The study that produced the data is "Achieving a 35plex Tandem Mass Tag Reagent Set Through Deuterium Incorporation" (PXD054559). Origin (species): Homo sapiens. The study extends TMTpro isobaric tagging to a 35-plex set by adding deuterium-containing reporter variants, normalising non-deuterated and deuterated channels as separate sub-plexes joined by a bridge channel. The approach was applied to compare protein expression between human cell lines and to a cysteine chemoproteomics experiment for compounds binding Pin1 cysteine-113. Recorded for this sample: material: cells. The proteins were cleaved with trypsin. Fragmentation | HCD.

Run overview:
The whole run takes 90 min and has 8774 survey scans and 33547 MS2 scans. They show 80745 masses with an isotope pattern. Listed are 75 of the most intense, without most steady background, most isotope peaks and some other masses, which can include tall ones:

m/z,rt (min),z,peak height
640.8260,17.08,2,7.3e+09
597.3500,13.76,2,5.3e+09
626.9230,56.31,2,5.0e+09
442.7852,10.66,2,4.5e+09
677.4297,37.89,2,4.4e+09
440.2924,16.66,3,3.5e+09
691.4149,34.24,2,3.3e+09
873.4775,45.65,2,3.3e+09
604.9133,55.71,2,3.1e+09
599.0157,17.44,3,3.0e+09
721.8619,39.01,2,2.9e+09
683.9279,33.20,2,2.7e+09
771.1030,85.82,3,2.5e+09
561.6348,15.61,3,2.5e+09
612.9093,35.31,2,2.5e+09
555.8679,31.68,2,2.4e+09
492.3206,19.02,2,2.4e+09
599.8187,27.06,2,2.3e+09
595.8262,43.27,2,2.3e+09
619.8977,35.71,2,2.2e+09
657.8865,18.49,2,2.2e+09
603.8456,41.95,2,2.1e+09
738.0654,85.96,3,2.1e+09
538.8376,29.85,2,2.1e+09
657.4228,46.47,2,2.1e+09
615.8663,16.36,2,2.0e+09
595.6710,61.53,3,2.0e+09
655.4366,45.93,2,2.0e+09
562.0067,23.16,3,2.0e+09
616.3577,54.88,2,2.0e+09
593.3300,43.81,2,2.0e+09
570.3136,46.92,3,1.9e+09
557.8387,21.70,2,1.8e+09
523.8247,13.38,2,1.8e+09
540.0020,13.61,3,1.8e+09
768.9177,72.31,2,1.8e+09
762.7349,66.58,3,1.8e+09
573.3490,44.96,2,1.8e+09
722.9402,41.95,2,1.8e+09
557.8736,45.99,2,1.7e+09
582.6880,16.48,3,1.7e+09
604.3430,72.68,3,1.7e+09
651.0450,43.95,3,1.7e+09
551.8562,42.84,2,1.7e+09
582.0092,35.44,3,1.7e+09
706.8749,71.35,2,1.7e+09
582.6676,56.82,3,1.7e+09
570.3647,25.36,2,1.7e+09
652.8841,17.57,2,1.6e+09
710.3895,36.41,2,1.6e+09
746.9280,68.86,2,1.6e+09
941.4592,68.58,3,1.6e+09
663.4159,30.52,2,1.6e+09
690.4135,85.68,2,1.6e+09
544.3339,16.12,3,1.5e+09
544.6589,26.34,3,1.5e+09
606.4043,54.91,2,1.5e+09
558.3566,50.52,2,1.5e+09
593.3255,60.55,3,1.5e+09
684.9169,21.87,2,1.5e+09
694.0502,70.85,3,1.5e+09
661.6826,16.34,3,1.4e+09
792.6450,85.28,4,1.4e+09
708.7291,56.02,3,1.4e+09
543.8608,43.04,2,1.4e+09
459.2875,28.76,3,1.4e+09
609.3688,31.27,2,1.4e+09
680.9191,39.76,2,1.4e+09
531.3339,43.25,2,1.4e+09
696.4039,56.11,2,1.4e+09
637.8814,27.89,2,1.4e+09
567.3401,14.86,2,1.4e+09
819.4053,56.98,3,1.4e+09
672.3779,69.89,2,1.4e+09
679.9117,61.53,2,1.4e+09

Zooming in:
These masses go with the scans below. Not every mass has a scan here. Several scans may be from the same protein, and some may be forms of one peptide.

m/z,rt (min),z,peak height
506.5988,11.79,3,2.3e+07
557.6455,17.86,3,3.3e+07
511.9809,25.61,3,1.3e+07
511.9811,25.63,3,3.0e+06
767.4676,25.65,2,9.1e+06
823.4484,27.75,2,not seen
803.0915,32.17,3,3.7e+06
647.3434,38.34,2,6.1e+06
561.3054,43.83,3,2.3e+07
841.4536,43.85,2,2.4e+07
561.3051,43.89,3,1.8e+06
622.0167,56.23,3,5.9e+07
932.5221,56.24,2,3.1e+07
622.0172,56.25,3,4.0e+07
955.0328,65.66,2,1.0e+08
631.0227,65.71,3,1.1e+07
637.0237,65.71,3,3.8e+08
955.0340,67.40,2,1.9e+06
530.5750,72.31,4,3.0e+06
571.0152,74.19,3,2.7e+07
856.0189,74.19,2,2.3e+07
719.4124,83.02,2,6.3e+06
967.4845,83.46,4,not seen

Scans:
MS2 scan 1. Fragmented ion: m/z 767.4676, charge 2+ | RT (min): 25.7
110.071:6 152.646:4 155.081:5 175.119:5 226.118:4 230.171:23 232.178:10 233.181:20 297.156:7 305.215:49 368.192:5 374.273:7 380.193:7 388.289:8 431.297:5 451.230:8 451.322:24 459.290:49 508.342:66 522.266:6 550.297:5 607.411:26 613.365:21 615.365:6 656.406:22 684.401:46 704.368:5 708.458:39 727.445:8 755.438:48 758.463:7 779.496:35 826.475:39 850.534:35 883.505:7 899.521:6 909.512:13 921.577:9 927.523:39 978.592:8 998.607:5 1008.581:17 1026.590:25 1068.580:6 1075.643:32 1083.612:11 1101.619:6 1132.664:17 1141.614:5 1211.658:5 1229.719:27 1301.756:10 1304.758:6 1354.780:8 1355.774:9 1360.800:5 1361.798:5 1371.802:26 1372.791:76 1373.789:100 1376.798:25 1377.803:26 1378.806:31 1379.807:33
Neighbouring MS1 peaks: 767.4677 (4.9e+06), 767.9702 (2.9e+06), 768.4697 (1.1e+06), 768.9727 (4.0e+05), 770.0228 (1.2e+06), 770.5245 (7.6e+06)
Explained peaks: y1 (451.322) | y2 (508.342) | y3 (607.411) | y4 (708.458) | y5 (779.496) | y6 (850.534) | y7 (921.577) | y8 (978.592) | y9 (1075.643) | y10 (1132.664) | b2 (459.290) | b4 (613.365) | b5 (684.401) | b6 (755.438) | b7 (826.475) | b8 (927.523) | b9 (1026.590) | b10 (1083.612) | b8-H2O (909.512) | b9-H2O (1008.581) | a1 (374.273) | a2 (431.297) | a5 (656.406) | a6 (727.445) | prec-H2O^2+ (758.463) | GP internal (155.081) | PGA internal (226.118) | PGAA internal (297.156) | PGAAA internal (368.192) | cleaved tag (305.215)
Possible peptides: {"[TMTpro]-PGPGAAATVGK[TMTpro]": "99%"}
Protein: Uncharacterized protein KIAA1671 (KIAA1671, Q9BY89)

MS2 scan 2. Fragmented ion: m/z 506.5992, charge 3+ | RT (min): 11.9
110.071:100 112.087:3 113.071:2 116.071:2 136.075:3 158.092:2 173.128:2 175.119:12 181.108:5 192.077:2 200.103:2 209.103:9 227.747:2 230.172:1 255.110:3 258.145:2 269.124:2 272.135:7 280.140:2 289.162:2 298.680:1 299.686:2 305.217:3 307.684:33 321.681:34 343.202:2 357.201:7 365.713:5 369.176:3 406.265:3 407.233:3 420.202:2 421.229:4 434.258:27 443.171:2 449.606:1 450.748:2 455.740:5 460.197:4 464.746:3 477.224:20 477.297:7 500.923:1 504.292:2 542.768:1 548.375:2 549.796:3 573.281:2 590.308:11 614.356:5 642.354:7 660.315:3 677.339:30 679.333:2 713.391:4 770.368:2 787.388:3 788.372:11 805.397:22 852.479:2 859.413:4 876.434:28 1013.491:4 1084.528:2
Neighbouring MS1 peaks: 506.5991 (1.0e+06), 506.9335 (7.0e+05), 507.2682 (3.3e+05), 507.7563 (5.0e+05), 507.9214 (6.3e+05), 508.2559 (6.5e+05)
Explained peaks: y1 (175.119) | y2 (289.162) | y3 (420.202) | y4 (477.224) | y5 (590.308) | y6 (677.339) | y7 (805.397) | y8 (876.434) | y9 (1013.491) | y10 (1084.528) | y10^2+ (542.768) | b1 (434.258) | b3 (642.354) | b3^2+ (321.681) | b4 (713.391) | b4^2+ (357.201) | b5^2+ (421.229) | b6^2+ (464.746) | b8^2+ (549.796) | y1-NH3 (158.092) | y2-NH3 (272.135) | y4-NH3 (460.197) | y5-NH3 (573.281) | y6-NH3 (660.315) | y7-H2O (787.388) | y7-NH3 (788.372) | y8-NH3 (859.413) | b6-H2O^2+ (455.740) | a1 (406.265) | a2 (477.297) | a3 (614.356) | prec-NH3^3+ (500.923) | AH-CO internal (181.108) | AQ internal (200.103) | AH internal (209.103) | SIG internal (258.145) | AHA internal (280.140) | imm. H (110.071) | imm. R-NH3 (112.087) | cleaved tag (305.217)
Possible peptides: {"[TMTpro]-EAHAQSIGMNR": "99%"}
Protein: DNA replication licensing factor MCM3 (MCM3, P25205)

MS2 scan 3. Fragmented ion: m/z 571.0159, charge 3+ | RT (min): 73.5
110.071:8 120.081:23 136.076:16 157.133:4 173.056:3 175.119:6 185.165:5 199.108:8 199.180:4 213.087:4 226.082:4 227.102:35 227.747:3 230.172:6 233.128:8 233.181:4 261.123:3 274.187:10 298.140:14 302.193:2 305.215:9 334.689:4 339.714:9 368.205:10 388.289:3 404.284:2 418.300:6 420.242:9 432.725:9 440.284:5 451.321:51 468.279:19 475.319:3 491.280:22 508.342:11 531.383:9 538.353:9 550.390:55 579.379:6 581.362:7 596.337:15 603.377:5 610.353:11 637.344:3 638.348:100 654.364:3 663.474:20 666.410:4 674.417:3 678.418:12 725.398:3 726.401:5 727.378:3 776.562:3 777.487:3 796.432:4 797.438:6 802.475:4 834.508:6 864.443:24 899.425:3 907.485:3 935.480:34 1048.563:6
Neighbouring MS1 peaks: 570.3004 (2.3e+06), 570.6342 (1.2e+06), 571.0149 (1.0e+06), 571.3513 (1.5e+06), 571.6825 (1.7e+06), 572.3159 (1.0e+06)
Explained peaks: y1 (451.321) | y2 (550.390) | y3 (663.474) | y4 (776.562) | b1 (420.242) | b2 (491.280) | b3 (638.348) | b5 (864.443) | b6 (935.480) | b7 (1048.563) | a3 (610.353) | a6 (907.485) | PE-CO internal (199.108) | PE internal (227.102) | PEA internal (298.140) | imm. F (120.081) | cleaved tag (305.215)
Possible peptides: {"[TMTpro]-DAFPEAIIVK[TMTpro]": "99%"}
Protein: NADH dehydrogenase [ubiquinone] 1 alpha subcomplex subunit 9, mitochondrial (NDUFA9, Q16795)

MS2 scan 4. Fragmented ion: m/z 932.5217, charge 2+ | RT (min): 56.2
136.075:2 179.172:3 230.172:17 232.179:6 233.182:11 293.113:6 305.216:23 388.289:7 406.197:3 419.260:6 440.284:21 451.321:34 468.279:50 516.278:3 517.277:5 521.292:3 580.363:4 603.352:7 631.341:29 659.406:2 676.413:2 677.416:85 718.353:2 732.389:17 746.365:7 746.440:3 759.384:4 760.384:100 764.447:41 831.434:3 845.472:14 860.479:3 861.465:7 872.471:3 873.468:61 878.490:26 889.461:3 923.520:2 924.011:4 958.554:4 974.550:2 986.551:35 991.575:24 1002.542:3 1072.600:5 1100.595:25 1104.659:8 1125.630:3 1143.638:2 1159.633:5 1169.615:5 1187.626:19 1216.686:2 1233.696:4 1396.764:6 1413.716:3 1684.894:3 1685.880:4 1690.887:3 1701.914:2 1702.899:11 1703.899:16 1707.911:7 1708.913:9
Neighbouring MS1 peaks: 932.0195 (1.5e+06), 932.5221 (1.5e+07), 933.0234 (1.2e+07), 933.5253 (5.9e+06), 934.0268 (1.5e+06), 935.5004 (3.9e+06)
Explained peaks: y1 (451.321) | y2 (580.363) | y3 (677.416) | y4 (764.447) | b2 (521.292) | b8 (1100.595) | b9 (1187.626) | b11 (1413.716) | y3-H2O (659.406) | y4-H2O (746.440) | b9-H2O (1169.615) | a8 (1072.600) | a9 (1159.633) | prec-H2O^2+ (923.520) | prec-NH3^2+ (924.011) | cleaved tag (305.216)
Possible peptides: {"[TMTpro]-ESSPAARPSPEK[TMTpro]": "90%"}
Protein: Centrosomal protein of 170 kDa protein B (CEP170B, Q9Y4F5)

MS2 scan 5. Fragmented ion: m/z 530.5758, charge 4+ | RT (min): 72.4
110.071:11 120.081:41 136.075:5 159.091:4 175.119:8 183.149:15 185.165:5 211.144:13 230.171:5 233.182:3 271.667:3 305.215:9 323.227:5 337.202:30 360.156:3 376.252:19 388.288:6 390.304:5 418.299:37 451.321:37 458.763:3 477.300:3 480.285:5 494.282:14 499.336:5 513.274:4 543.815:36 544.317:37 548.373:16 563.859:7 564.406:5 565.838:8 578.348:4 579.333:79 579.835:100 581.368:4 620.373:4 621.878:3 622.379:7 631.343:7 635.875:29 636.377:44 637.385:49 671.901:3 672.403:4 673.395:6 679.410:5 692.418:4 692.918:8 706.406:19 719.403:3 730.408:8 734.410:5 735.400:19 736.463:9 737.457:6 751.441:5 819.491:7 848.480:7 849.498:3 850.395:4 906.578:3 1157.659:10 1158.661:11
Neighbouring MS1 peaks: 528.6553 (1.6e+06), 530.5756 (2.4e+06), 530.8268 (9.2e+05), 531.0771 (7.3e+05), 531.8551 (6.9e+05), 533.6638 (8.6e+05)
Explained peaks: y1 (451.321) | y3 (637.385) | b3 (673.395) | b3^2+ (337.202) | b6^2+ (458.763) | b7^2+ (494.282) | b8^2+ (543.815) | b9 (1157.659) | b9^2+ (579.333) | b10^2+ (635.875) | b11^2+ (692.418) | cleaved tag (305.215) | b8^2+ isotope (544.317) | b9^2+ isotope (579.835) | b10^2+ isotope (636.377) | b9 isotope (1158.661)
Possible peptides: {"[TMTpro]-RPN[Deamidated]GVSAVALLVGEK[TMTpro]": "98%"}
Protein: Splicing factor C9orf78 (C9orf78, Q9NZ63)

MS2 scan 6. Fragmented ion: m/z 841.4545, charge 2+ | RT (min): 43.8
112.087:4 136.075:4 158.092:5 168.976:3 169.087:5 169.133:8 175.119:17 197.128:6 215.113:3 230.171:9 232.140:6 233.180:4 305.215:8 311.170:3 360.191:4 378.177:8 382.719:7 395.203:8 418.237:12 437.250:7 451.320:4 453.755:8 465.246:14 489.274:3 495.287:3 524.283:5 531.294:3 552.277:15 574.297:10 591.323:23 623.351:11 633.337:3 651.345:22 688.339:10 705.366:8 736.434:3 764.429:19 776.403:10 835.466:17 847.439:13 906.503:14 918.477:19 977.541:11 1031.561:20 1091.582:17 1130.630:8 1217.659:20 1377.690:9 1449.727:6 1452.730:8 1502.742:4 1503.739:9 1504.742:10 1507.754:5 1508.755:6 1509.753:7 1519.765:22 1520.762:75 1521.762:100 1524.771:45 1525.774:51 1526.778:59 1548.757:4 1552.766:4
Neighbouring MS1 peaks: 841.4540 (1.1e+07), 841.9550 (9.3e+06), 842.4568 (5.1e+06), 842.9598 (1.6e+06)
Explained peaks: y1 (175.119) | y2 (232.140) | y3 (395.203) | y5 (591.323) | y6 (705.366) | y7 (776.403) | y8 (847.439) | y9 (918.477) | y10 (1031.561) | y11 (1130.630) | y12 (1217.659) | b1 (465.246) | b2 (552.277) | b3 (651.345) | b4 (764.429) | b5 (835.466) | b6 (906.503) | b7 (977.541) | b8 (1091.582) | y1-NH3 (158.092) | y2-NH3 (215.113) | y3-NH3 (378.177) | y5-NH3 (574.297) | y6-NH3 (688.339) | b3-H2O (633.337) | a1 (437.250) | a2 (524.283) | a3 (623.351) | a4 (736.434) | NPV internal (311.170) | PVY internal (360.191) | imm. R-NH3 (112.087) | imm. Y (136.075) | cleaved tag (305.215)
Possible peptides: {"[TMTpro]-C[Carbamidomethyl]SVLAAANPVYGR": "99%"}
Protein: DNA replication licensing factor MCM3 (MCM3, P25205)

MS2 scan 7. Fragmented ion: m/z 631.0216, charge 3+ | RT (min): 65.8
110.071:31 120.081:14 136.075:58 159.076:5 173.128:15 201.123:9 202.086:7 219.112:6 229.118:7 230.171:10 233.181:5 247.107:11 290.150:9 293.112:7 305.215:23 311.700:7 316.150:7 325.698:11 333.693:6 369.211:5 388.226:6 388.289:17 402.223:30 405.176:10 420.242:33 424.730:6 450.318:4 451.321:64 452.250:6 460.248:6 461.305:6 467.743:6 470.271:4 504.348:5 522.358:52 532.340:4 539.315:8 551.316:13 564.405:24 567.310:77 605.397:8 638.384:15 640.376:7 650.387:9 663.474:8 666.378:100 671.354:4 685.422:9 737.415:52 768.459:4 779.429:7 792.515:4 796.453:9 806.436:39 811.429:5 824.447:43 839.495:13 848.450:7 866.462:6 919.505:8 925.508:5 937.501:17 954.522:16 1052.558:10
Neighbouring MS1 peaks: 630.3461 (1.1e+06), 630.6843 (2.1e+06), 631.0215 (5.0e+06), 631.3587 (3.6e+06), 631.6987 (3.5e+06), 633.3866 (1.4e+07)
Explained peaks: y1 (451.321) | y2 (522.358) | y3 (685.422) | y4 (768.459) | y5 (839.495) | y6 (954.522) | b1 (420.242) | b2 (567.310) | b3 (666.378) | b4 (737.415) | b5 (824.447) | b7 (1052.558) | y2-H2O (504.348) | y6-NH3 (937.501) | b5-H2O (806.436) | a2 (539.315) | a3 (638.384) | a5 (796.453) | AS internal (159.076) | SI-CO internal (173.128) | SI internal (201.123) | T[Dehydrated]Y-CO internal (219.112) | ID internal (229.118) | T[Dehydrated]Y internal (247.107) | SID internal (316.150) | imm. F (120.081) | imm. Y (136.075) | cleaved tag (305.215)
Possible peptides: {"[TMTpro]-DFVASIDAT[Dehydrated]YAK[TMTpro]": "90%"}
Protein: DNA replication licensing factor MCM3 (MCM3, P25205)

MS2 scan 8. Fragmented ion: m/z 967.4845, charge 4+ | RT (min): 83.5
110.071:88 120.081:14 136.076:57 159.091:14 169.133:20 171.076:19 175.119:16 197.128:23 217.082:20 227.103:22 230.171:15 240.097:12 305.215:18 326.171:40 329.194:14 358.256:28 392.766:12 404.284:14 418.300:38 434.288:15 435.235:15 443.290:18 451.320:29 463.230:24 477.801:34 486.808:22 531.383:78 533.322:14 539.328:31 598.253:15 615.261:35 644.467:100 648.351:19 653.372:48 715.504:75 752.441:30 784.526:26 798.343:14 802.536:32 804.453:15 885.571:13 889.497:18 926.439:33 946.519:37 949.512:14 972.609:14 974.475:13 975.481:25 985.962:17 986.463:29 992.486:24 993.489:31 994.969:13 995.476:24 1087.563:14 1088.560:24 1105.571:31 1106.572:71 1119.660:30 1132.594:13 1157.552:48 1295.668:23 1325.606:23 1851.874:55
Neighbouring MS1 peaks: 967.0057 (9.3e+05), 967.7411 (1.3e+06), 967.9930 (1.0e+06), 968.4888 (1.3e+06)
Explained peaks: y1 (175.119) | y3 (329.194) | y5 (539.328) | y6 (653.372) | y7 (752.441) | y8 (889.497) | y9 (946.519) | y10 (1132.594) | y11 (1295.668) | y16 (1851.874) | y16^2+ (926.439) | y17^2+ (994.969) | y20^2+ (1157.552) | b1 (418.300) | b2 (531.383) | b3 (644.467) | b4 (715.504) | b5 (802.536) | b8 (1119.660) | y17-H2O^2+ (985.962) | y17-NH3^2+ (986.463) | b5-H2O (784.526) | b6-H2O (885.571) | b7-H2O (972.609) | SE internal (217.082) | PE internal (227.103) | PEV internal (326.171) | PEVH internal (463.230) | imm. H (110.071) | imm. Y (136.076) | imm. W (159.091) | cleaved tag (305.215) | y17^2+ isotope (995.476)
Possible peptides: {"[TMTpro]-LLLASTSEVYGDPEVHPQSEDYWGHVNPIGPR": "99%"}
Protein: UDP-glucuronic acid decarboxylase 1 (UXS1, Q8NBZ7)

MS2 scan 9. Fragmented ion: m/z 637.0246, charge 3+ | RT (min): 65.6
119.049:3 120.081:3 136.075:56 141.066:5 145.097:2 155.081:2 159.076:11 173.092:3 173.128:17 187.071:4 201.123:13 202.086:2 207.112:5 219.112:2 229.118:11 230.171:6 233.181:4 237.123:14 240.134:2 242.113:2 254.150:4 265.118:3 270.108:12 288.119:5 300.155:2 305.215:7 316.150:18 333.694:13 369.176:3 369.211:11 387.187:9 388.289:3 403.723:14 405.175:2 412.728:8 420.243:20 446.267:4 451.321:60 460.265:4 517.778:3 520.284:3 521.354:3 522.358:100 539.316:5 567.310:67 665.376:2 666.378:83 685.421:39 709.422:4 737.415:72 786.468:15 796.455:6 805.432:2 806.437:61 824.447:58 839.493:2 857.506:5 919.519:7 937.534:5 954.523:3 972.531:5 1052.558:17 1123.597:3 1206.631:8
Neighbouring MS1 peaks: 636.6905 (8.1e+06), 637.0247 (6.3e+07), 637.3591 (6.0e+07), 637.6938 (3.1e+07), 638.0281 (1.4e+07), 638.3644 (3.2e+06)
Relative to scan 7, this peptide measures about 18.01 Da heavier. The peaks in common include that scan's b2, b3, b4, b5, b7, y1, y2 and y3. Moved by the same mass: that scan's y4 to 786.468, y5 to 857.506, y6 to 972.531.
Explained peaks: y1 (451.321) | y2 (522.358) | y3 (685.421) | y4 (786.468) | y5 (857.506) | y6 (972.531) | b1 (420.243) | b2 (567.310) | b3 (666.378) | b4 (737.415) | b5 (824.447) | b6 (937.534) | b7 (1052.558) | b8 (1123.597) | y5-H2O (839.493) | y6-H2O (954.523) | b5-H2O (806.437) | b6-H2O (919.519) | b9-H2O (1206.631) | a2 (539.316) | a4 (709.422) | a5 (796.455) | AS-H2O internal (141.066) | AT-CO internal (145.097) | AT-H2O internal (155.081) | AS internal (159.076) | AT internal (173.092) | SI-CO internal (173.128) | DA internal (187.071) | SI internal (201.123) | ID internal (229.118) | TY-CO internal (237.123) | TY internal (265.118) | DAT-H2O internal (270.108) | DAT internal (288.119) | IDA internal (300.155) | SID internal (316.150) | ASID internal (387.187) | imm. F (120.081) | imm. Y (136.075) | cleaved tag (305.215)
Possible peptides: {"[TMTpro]-DFVASIDATYAK[TMTpro]": "99%"}
Protein: DNA replication licensing factor MCM3 (MCM3, P25205)

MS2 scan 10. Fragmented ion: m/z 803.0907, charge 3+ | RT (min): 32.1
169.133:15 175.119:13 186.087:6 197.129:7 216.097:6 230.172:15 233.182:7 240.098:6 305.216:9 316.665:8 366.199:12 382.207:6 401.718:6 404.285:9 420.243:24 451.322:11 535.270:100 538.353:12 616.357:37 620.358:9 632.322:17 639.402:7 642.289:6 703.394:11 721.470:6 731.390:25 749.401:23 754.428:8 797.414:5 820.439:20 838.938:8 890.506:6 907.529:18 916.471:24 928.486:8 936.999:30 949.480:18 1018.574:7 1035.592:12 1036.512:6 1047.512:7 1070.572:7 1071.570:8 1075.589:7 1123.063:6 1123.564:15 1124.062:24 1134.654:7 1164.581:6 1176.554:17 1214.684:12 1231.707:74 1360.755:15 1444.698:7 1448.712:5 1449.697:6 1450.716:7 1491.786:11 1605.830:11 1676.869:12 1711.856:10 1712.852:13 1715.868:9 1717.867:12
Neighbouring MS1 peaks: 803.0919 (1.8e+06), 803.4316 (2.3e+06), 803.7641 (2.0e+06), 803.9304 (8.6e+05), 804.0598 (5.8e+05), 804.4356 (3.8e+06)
Explained peaks: y1 (175.119) | y3 (721.470) | y5 (907.529) | y6 (1035.592) | y7 (1134.654) | y8 (1231.707) | y8^2+ (616.357) | y9 (1360.755) | y10 (1491.786) | y11 (1605.830) | y12 (1676.869) | y12^2+ (838.938) | y14^2+ (936.999) | b1 (420.243) | b2 (535.270) | b3 (632.322) | b4 (731.390) | b6 (916.471) | b7 (1047.512) | b8 (1176.554) | y5-NH3 (890.506) | y6-NH3 (1018.574) | y8-NH3 (1214.684) | y14-NH3^2+ (928.486) | a4 (703.394) | prec-NH3^3+ (797.414) | PV-CO internal (169.133) | AN internal (186.087) | PV internal (197.129) | PVAN internal (382.207) | PVANME internal (642.289) | cleaved tag (305.216)
Possible peptides: {"[TMTpro]-DDPVANMEPVQGENK[TMTpro]R": "99%"}
Protein: Dynein axonemal assembly factor 10 (DNAAF10, Q96MX6)

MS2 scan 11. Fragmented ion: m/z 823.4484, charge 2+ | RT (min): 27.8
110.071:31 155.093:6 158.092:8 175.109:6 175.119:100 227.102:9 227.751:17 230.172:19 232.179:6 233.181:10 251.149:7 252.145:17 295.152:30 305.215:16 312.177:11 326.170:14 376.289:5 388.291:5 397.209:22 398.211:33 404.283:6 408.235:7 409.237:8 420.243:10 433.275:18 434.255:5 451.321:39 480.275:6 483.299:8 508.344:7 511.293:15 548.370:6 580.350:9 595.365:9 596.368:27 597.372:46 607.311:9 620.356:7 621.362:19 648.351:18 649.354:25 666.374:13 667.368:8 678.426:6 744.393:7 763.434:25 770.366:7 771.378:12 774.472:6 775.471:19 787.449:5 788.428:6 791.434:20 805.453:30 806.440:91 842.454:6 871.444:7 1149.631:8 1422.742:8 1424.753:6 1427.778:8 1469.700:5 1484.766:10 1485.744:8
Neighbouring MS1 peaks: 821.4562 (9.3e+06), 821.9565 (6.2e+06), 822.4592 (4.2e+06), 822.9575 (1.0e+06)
Explained peaks: none
Possible peptides: no confident match

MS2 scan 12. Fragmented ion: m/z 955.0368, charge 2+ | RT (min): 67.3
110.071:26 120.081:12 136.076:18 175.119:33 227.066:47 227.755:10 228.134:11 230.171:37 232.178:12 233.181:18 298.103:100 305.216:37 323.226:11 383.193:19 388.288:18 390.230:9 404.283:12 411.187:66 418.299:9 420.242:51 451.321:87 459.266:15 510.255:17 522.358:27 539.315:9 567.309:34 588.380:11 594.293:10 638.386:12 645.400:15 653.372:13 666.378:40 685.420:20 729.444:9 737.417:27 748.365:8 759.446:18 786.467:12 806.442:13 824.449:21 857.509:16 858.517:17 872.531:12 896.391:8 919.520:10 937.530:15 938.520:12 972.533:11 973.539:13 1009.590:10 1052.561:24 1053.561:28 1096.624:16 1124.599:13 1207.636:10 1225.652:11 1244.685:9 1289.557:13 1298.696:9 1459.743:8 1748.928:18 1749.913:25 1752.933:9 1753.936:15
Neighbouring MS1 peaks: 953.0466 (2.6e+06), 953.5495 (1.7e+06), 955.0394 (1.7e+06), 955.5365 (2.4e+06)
Same neutral mass as scan 9, in a different charge state, but 2 min later. Recurring here: that scan's b6, b7, y1, y2, y3, y4, y5 and y6.
Explained peaks: y1 (451.321) | y2 (522.358) | y3 (685.420) | y4 (786.467) | y5 (857.509) | y6 (972.533) | b1 (420.242) | b2 (567.309) | b3 (666.378) | b4 (737.417) | b5 (824.449) | b6 (937.530) | b7 (1052.561) | b5-H2O (806.442) | b6-H2O (919.520) | a2 (539.315) | a3 (638.386) | imm. F (120.081) | imm. Y (136.076) | cleaved tag (305.216) | y5 isotope (858.517) | y6 isotope (973.539) | b7 isotope (1053.561)
Possible peptides: {"[TMTpro]-DFVASIDATYAK[TMTpro]": "99%"}
Protein: DNA replication licensing factor MCM3 (MCM3, P25205)

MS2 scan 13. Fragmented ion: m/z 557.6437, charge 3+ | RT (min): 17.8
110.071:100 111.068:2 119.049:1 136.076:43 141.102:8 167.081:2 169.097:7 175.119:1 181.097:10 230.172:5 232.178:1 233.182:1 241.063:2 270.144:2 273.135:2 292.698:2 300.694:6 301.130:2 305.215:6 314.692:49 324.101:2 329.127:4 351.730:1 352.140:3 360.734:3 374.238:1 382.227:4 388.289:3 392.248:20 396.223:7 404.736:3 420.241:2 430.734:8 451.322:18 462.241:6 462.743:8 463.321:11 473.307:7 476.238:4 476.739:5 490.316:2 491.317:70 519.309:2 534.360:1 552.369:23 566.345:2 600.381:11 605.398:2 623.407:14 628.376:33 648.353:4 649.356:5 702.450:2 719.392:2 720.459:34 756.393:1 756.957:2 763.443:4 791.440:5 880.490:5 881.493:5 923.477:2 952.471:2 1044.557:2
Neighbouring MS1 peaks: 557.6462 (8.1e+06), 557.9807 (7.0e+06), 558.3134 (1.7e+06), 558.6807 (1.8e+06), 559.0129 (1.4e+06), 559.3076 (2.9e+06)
Explained peaks: y1 (451.322) | y2 (552.369) | y3 (623.407) | y4 (720.459) | y4^2+ (360.734) | y5 (880.490) | b1 (392.248) | b2 (491.317) | b3 (628.376) | b3^2+ (314.692) | b4 (791.440) | b4^2+ (396.223) | b5^2+ (476.238) | y2-H2O (534.360) | y3-H2O (605.398) | y4-H2O (702.450) | y4-H2O^2+ (351.730) | b2-H2O (473.307) | a2 (463.321) | a3 (600.381) | a4 (763.443) | PA-CO internal (141.102) | PA internal (169.097) | PAT internal (270.144) | HY-CO internal (273.135) | HY internal (301.130) | YC[Carbamidomethyl] internal (324.101) | C[Carbamidomethyl]PA internal (329.127) | imm. H (110.071) | imm. Y (136.076) | cleaved tag (305.215) | b5^2+ isotope (476.739) | y5 isotope (881.493)
Possible peptides: {"[TMTpro]-SVHYC[Carbamidomethyl]PATK[TMTpro]": "99%"}
Protein: DNA replication licensing factor MCM3 (MCM3, P25205)

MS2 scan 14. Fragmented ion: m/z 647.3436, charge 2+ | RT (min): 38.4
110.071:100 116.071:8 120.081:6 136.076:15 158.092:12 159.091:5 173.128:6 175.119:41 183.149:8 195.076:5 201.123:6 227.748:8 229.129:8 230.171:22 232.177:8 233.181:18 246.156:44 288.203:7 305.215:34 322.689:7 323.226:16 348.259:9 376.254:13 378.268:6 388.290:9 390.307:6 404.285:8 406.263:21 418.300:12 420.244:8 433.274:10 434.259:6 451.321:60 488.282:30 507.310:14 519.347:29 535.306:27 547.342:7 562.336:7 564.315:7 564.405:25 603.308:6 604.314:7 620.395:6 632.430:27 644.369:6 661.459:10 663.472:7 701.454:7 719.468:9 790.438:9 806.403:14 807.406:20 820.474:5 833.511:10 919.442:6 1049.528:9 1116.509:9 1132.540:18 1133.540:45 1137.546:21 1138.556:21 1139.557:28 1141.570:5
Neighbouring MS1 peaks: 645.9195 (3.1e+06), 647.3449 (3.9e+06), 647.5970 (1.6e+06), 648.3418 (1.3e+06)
Explained peaks: y1 (175.119) | y2 (246.156) | y4 (488.282) | y5 (603.308) | b1 (376.254) | b2 (562.336) | b4 (806.403) | y1-NH3 (158.092) | y2-NH3 (229.129) | a1 (348.259) | imm. W (159.091) | cleaved tag (305.215)
Possible peptides: {"[TMTpro]-AWEDLEAR": "99%"}
Protein: Centrosomal protein of 170 kDa protein B (CEP170B, Q9Y4F5)

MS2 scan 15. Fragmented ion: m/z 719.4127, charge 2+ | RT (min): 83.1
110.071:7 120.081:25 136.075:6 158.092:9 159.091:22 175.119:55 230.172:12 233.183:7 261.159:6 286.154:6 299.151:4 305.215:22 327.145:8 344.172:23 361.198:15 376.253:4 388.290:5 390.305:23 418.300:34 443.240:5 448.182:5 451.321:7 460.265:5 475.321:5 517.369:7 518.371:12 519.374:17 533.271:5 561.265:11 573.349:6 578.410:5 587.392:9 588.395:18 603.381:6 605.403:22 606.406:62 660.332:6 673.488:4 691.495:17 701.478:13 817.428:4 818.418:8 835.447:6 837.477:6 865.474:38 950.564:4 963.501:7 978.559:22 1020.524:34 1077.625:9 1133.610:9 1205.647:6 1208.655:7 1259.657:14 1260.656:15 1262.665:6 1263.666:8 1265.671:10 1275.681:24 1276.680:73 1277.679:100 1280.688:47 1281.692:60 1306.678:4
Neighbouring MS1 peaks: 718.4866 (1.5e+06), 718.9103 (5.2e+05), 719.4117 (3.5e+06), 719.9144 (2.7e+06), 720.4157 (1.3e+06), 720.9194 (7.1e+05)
Explained peaks: y1 (175.119) | y2 (361.198) | y3 (460.265) | y4 (573.349) | y6 (835.447) | y8 (963.501) | y9 (1020.524) | b1 (418.300) | b2 (475.321) | b4 (603.381) | b6 (865.474) | b7 (978.559) | b8 (1077.625) | y1-NH3 (158.092) | y2-NH3 (344.172) | y3-NH3 (443.240) | y6-H2O (817.428) | y6-NH3 (818.418) | a1 (390.305) | a6 (837.477) | a7 (950.564) | imm. F (120.081) | imm. W (159.091) | cleaved tag (305.215)
Possible peptides: {"[TMTpro]-IGGADFLVWR": "99%"}
Protein: Inner nuclear membrane protein Man1 (LEMD3, Q9Y2U8)

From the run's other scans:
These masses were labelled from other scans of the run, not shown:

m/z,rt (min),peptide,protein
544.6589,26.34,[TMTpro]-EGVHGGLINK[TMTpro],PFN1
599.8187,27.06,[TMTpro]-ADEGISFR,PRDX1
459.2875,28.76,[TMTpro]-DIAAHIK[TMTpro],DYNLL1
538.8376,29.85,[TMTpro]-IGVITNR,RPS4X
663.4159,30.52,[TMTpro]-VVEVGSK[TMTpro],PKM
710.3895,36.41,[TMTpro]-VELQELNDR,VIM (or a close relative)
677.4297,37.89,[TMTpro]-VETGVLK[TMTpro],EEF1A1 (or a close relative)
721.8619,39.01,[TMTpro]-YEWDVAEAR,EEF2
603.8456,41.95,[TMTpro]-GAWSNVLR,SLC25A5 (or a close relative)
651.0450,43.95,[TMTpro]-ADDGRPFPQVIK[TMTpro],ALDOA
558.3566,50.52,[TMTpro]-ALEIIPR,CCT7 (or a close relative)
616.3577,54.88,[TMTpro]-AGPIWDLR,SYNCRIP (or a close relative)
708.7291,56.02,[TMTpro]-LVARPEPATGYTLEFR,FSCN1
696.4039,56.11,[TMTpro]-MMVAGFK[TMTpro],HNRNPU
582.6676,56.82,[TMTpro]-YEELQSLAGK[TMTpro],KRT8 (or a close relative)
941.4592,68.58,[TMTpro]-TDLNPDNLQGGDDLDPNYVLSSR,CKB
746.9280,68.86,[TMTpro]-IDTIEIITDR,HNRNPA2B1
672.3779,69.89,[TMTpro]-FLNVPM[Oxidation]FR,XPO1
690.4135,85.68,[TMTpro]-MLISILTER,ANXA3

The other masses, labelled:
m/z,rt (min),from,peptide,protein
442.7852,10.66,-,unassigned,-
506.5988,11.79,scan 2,[TMTpro]-EAHAQSIGMNR,MCM3
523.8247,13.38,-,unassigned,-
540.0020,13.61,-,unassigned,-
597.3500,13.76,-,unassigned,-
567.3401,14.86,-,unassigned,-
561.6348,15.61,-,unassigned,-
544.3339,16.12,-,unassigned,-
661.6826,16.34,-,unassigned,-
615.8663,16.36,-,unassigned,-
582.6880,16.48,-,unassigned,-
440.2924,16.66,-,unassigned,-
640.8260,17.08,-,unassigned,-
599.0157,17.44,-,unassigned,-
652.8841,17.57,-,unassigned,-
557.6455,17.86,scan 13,[TMTpro]-SVHYC[Carbamidomethyl]PATK[TMTpro],MCM3
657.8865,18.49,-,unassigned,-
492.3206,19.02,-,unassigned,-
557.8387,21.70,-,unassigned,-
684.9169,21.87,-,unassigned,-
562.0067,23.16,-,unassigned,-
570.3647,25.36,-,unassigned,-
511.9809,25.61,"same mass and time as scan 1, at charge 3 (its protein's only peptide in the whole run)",[TMTpro]-PGPGAAATVGK[TMTpro],KIAA1671 (rests on one peptide)
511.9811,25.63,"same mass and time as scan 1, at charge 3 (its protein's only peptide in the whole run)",[TMTpro]-PGPGAAATVGK[TMTpro],KIAA1671 (rests on one peptide)
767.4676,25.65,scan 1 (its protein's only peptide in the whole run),[TMTpro]-PGPGAAATVGK[TMTpro],KIAA1671 (rests on one peptide)
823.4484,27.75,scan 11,unassigned,-
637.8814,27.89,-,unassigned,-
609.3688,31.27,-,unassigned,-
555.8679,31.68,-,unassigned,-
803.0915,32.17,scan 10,[TMTpro]-DDPVANMEPVQGENK[TMTpro]R,DNAAF10
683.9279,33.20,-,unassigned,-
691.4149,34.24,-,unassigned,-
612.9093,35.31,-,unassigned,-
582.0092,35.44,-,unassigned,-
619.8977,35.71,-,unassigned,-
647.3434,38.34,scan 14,[TMTpro]-AWEDLEAR,CEP170B
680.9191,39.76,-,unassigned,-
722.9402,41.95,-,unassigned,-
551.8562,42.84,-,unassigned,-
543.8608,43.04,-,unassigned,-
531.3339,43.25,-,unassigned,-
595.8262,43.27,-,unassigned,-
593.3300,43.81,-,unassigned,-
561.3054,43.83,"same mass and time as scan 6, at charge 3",[TMTpro]-C[Carbamidomethyl]SVLAAANPVYGR,MCM3
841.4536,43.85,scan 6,[TMTpro]-C[Carbamidomethyl]SVLAAANPVYGR,MCM3
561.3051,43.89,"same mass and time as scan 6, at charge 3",[TMTpro]-C[Carbamidomethyl]SVLAAANPVYGR,MCM3
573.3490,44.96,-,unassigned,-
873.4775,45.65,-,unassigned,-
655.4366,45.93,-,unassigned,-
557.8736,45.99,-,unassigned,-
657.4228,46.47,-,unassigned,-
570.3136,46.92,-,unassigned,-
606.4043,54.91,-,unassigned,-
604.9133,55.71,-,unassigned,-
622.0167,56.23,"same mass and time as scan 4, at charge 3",[TMTpro]-ESSPAARPSPEK[TMTpro],CEP170B
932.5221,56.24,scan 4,[TMTpro]-ESSPAARPSPEK[TMTpro],CEP170B
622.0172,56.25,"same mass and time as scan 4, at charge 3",[TMTpro]-ESSPAARPSPEK[TMTpro],CEP170B
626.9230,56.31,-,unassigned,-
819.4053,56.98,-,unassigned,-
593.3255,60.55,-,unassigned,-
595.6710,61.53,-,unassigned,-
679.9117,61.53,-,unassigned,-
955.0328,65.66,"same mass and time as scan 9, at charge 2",[TMTpro]-DFVASIDATYAK[TMTpro],MCM3
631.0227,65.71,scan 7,[TMTpro]-DFVASIDAT[Dehydrated]YAK[TMTpro],MCM3
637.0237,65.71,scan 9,[TMTpro]-DFVASIDATYAK[TMTpro],MCM3
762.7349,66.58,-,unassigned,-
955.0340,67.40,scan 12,[TMTpro]-DFVASIDATYAK[TMTpro],MCM3
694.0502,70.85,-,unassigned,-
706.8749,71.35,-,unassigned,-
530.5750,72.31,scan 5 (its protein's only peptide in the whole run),[TMTpro]-RPN[Deamidated]GVSAVALLVGEK[TMTpro],C9orf78 (rests on one peptide)
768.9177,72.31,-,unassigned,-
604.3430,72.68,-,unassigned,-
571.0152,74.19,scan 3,[TMTpro]-DAFPEAIIVK[TMTpro],NDUFA9
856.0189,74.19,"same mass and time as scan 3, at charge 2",[TMTpro]-DAFPEAIIVK[TMTpro],NDUFA9
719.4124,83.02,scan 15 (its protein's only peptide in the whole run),[TMTpro]-IGGADFLVWR,LEMD3 (rests on one peptide)
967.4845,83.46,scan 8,[TMTpro]-LLLASTSEVYGDPEVHPQSEDYWGHVNPIGPR,UXS1
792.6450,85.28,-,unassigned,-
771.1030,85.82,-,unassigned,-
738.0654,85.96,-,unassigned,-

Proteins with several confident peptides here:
- Scans 2, 6, 7, 9, 12 and 13: 4 peptides of DNA replication licensing factor MCM3 (MCM3, P25205). These scans cover residues 82-93, 144-152, 446-458 and 757-767 of its 808 residues.
- Scans 4 and 14: 2 peptides of Centrosomal protein of 170 kDa protein B (CEP170B, Q9Y4F5). These scans cover residues 510-521 and 1468-1475 of its 1589 residues.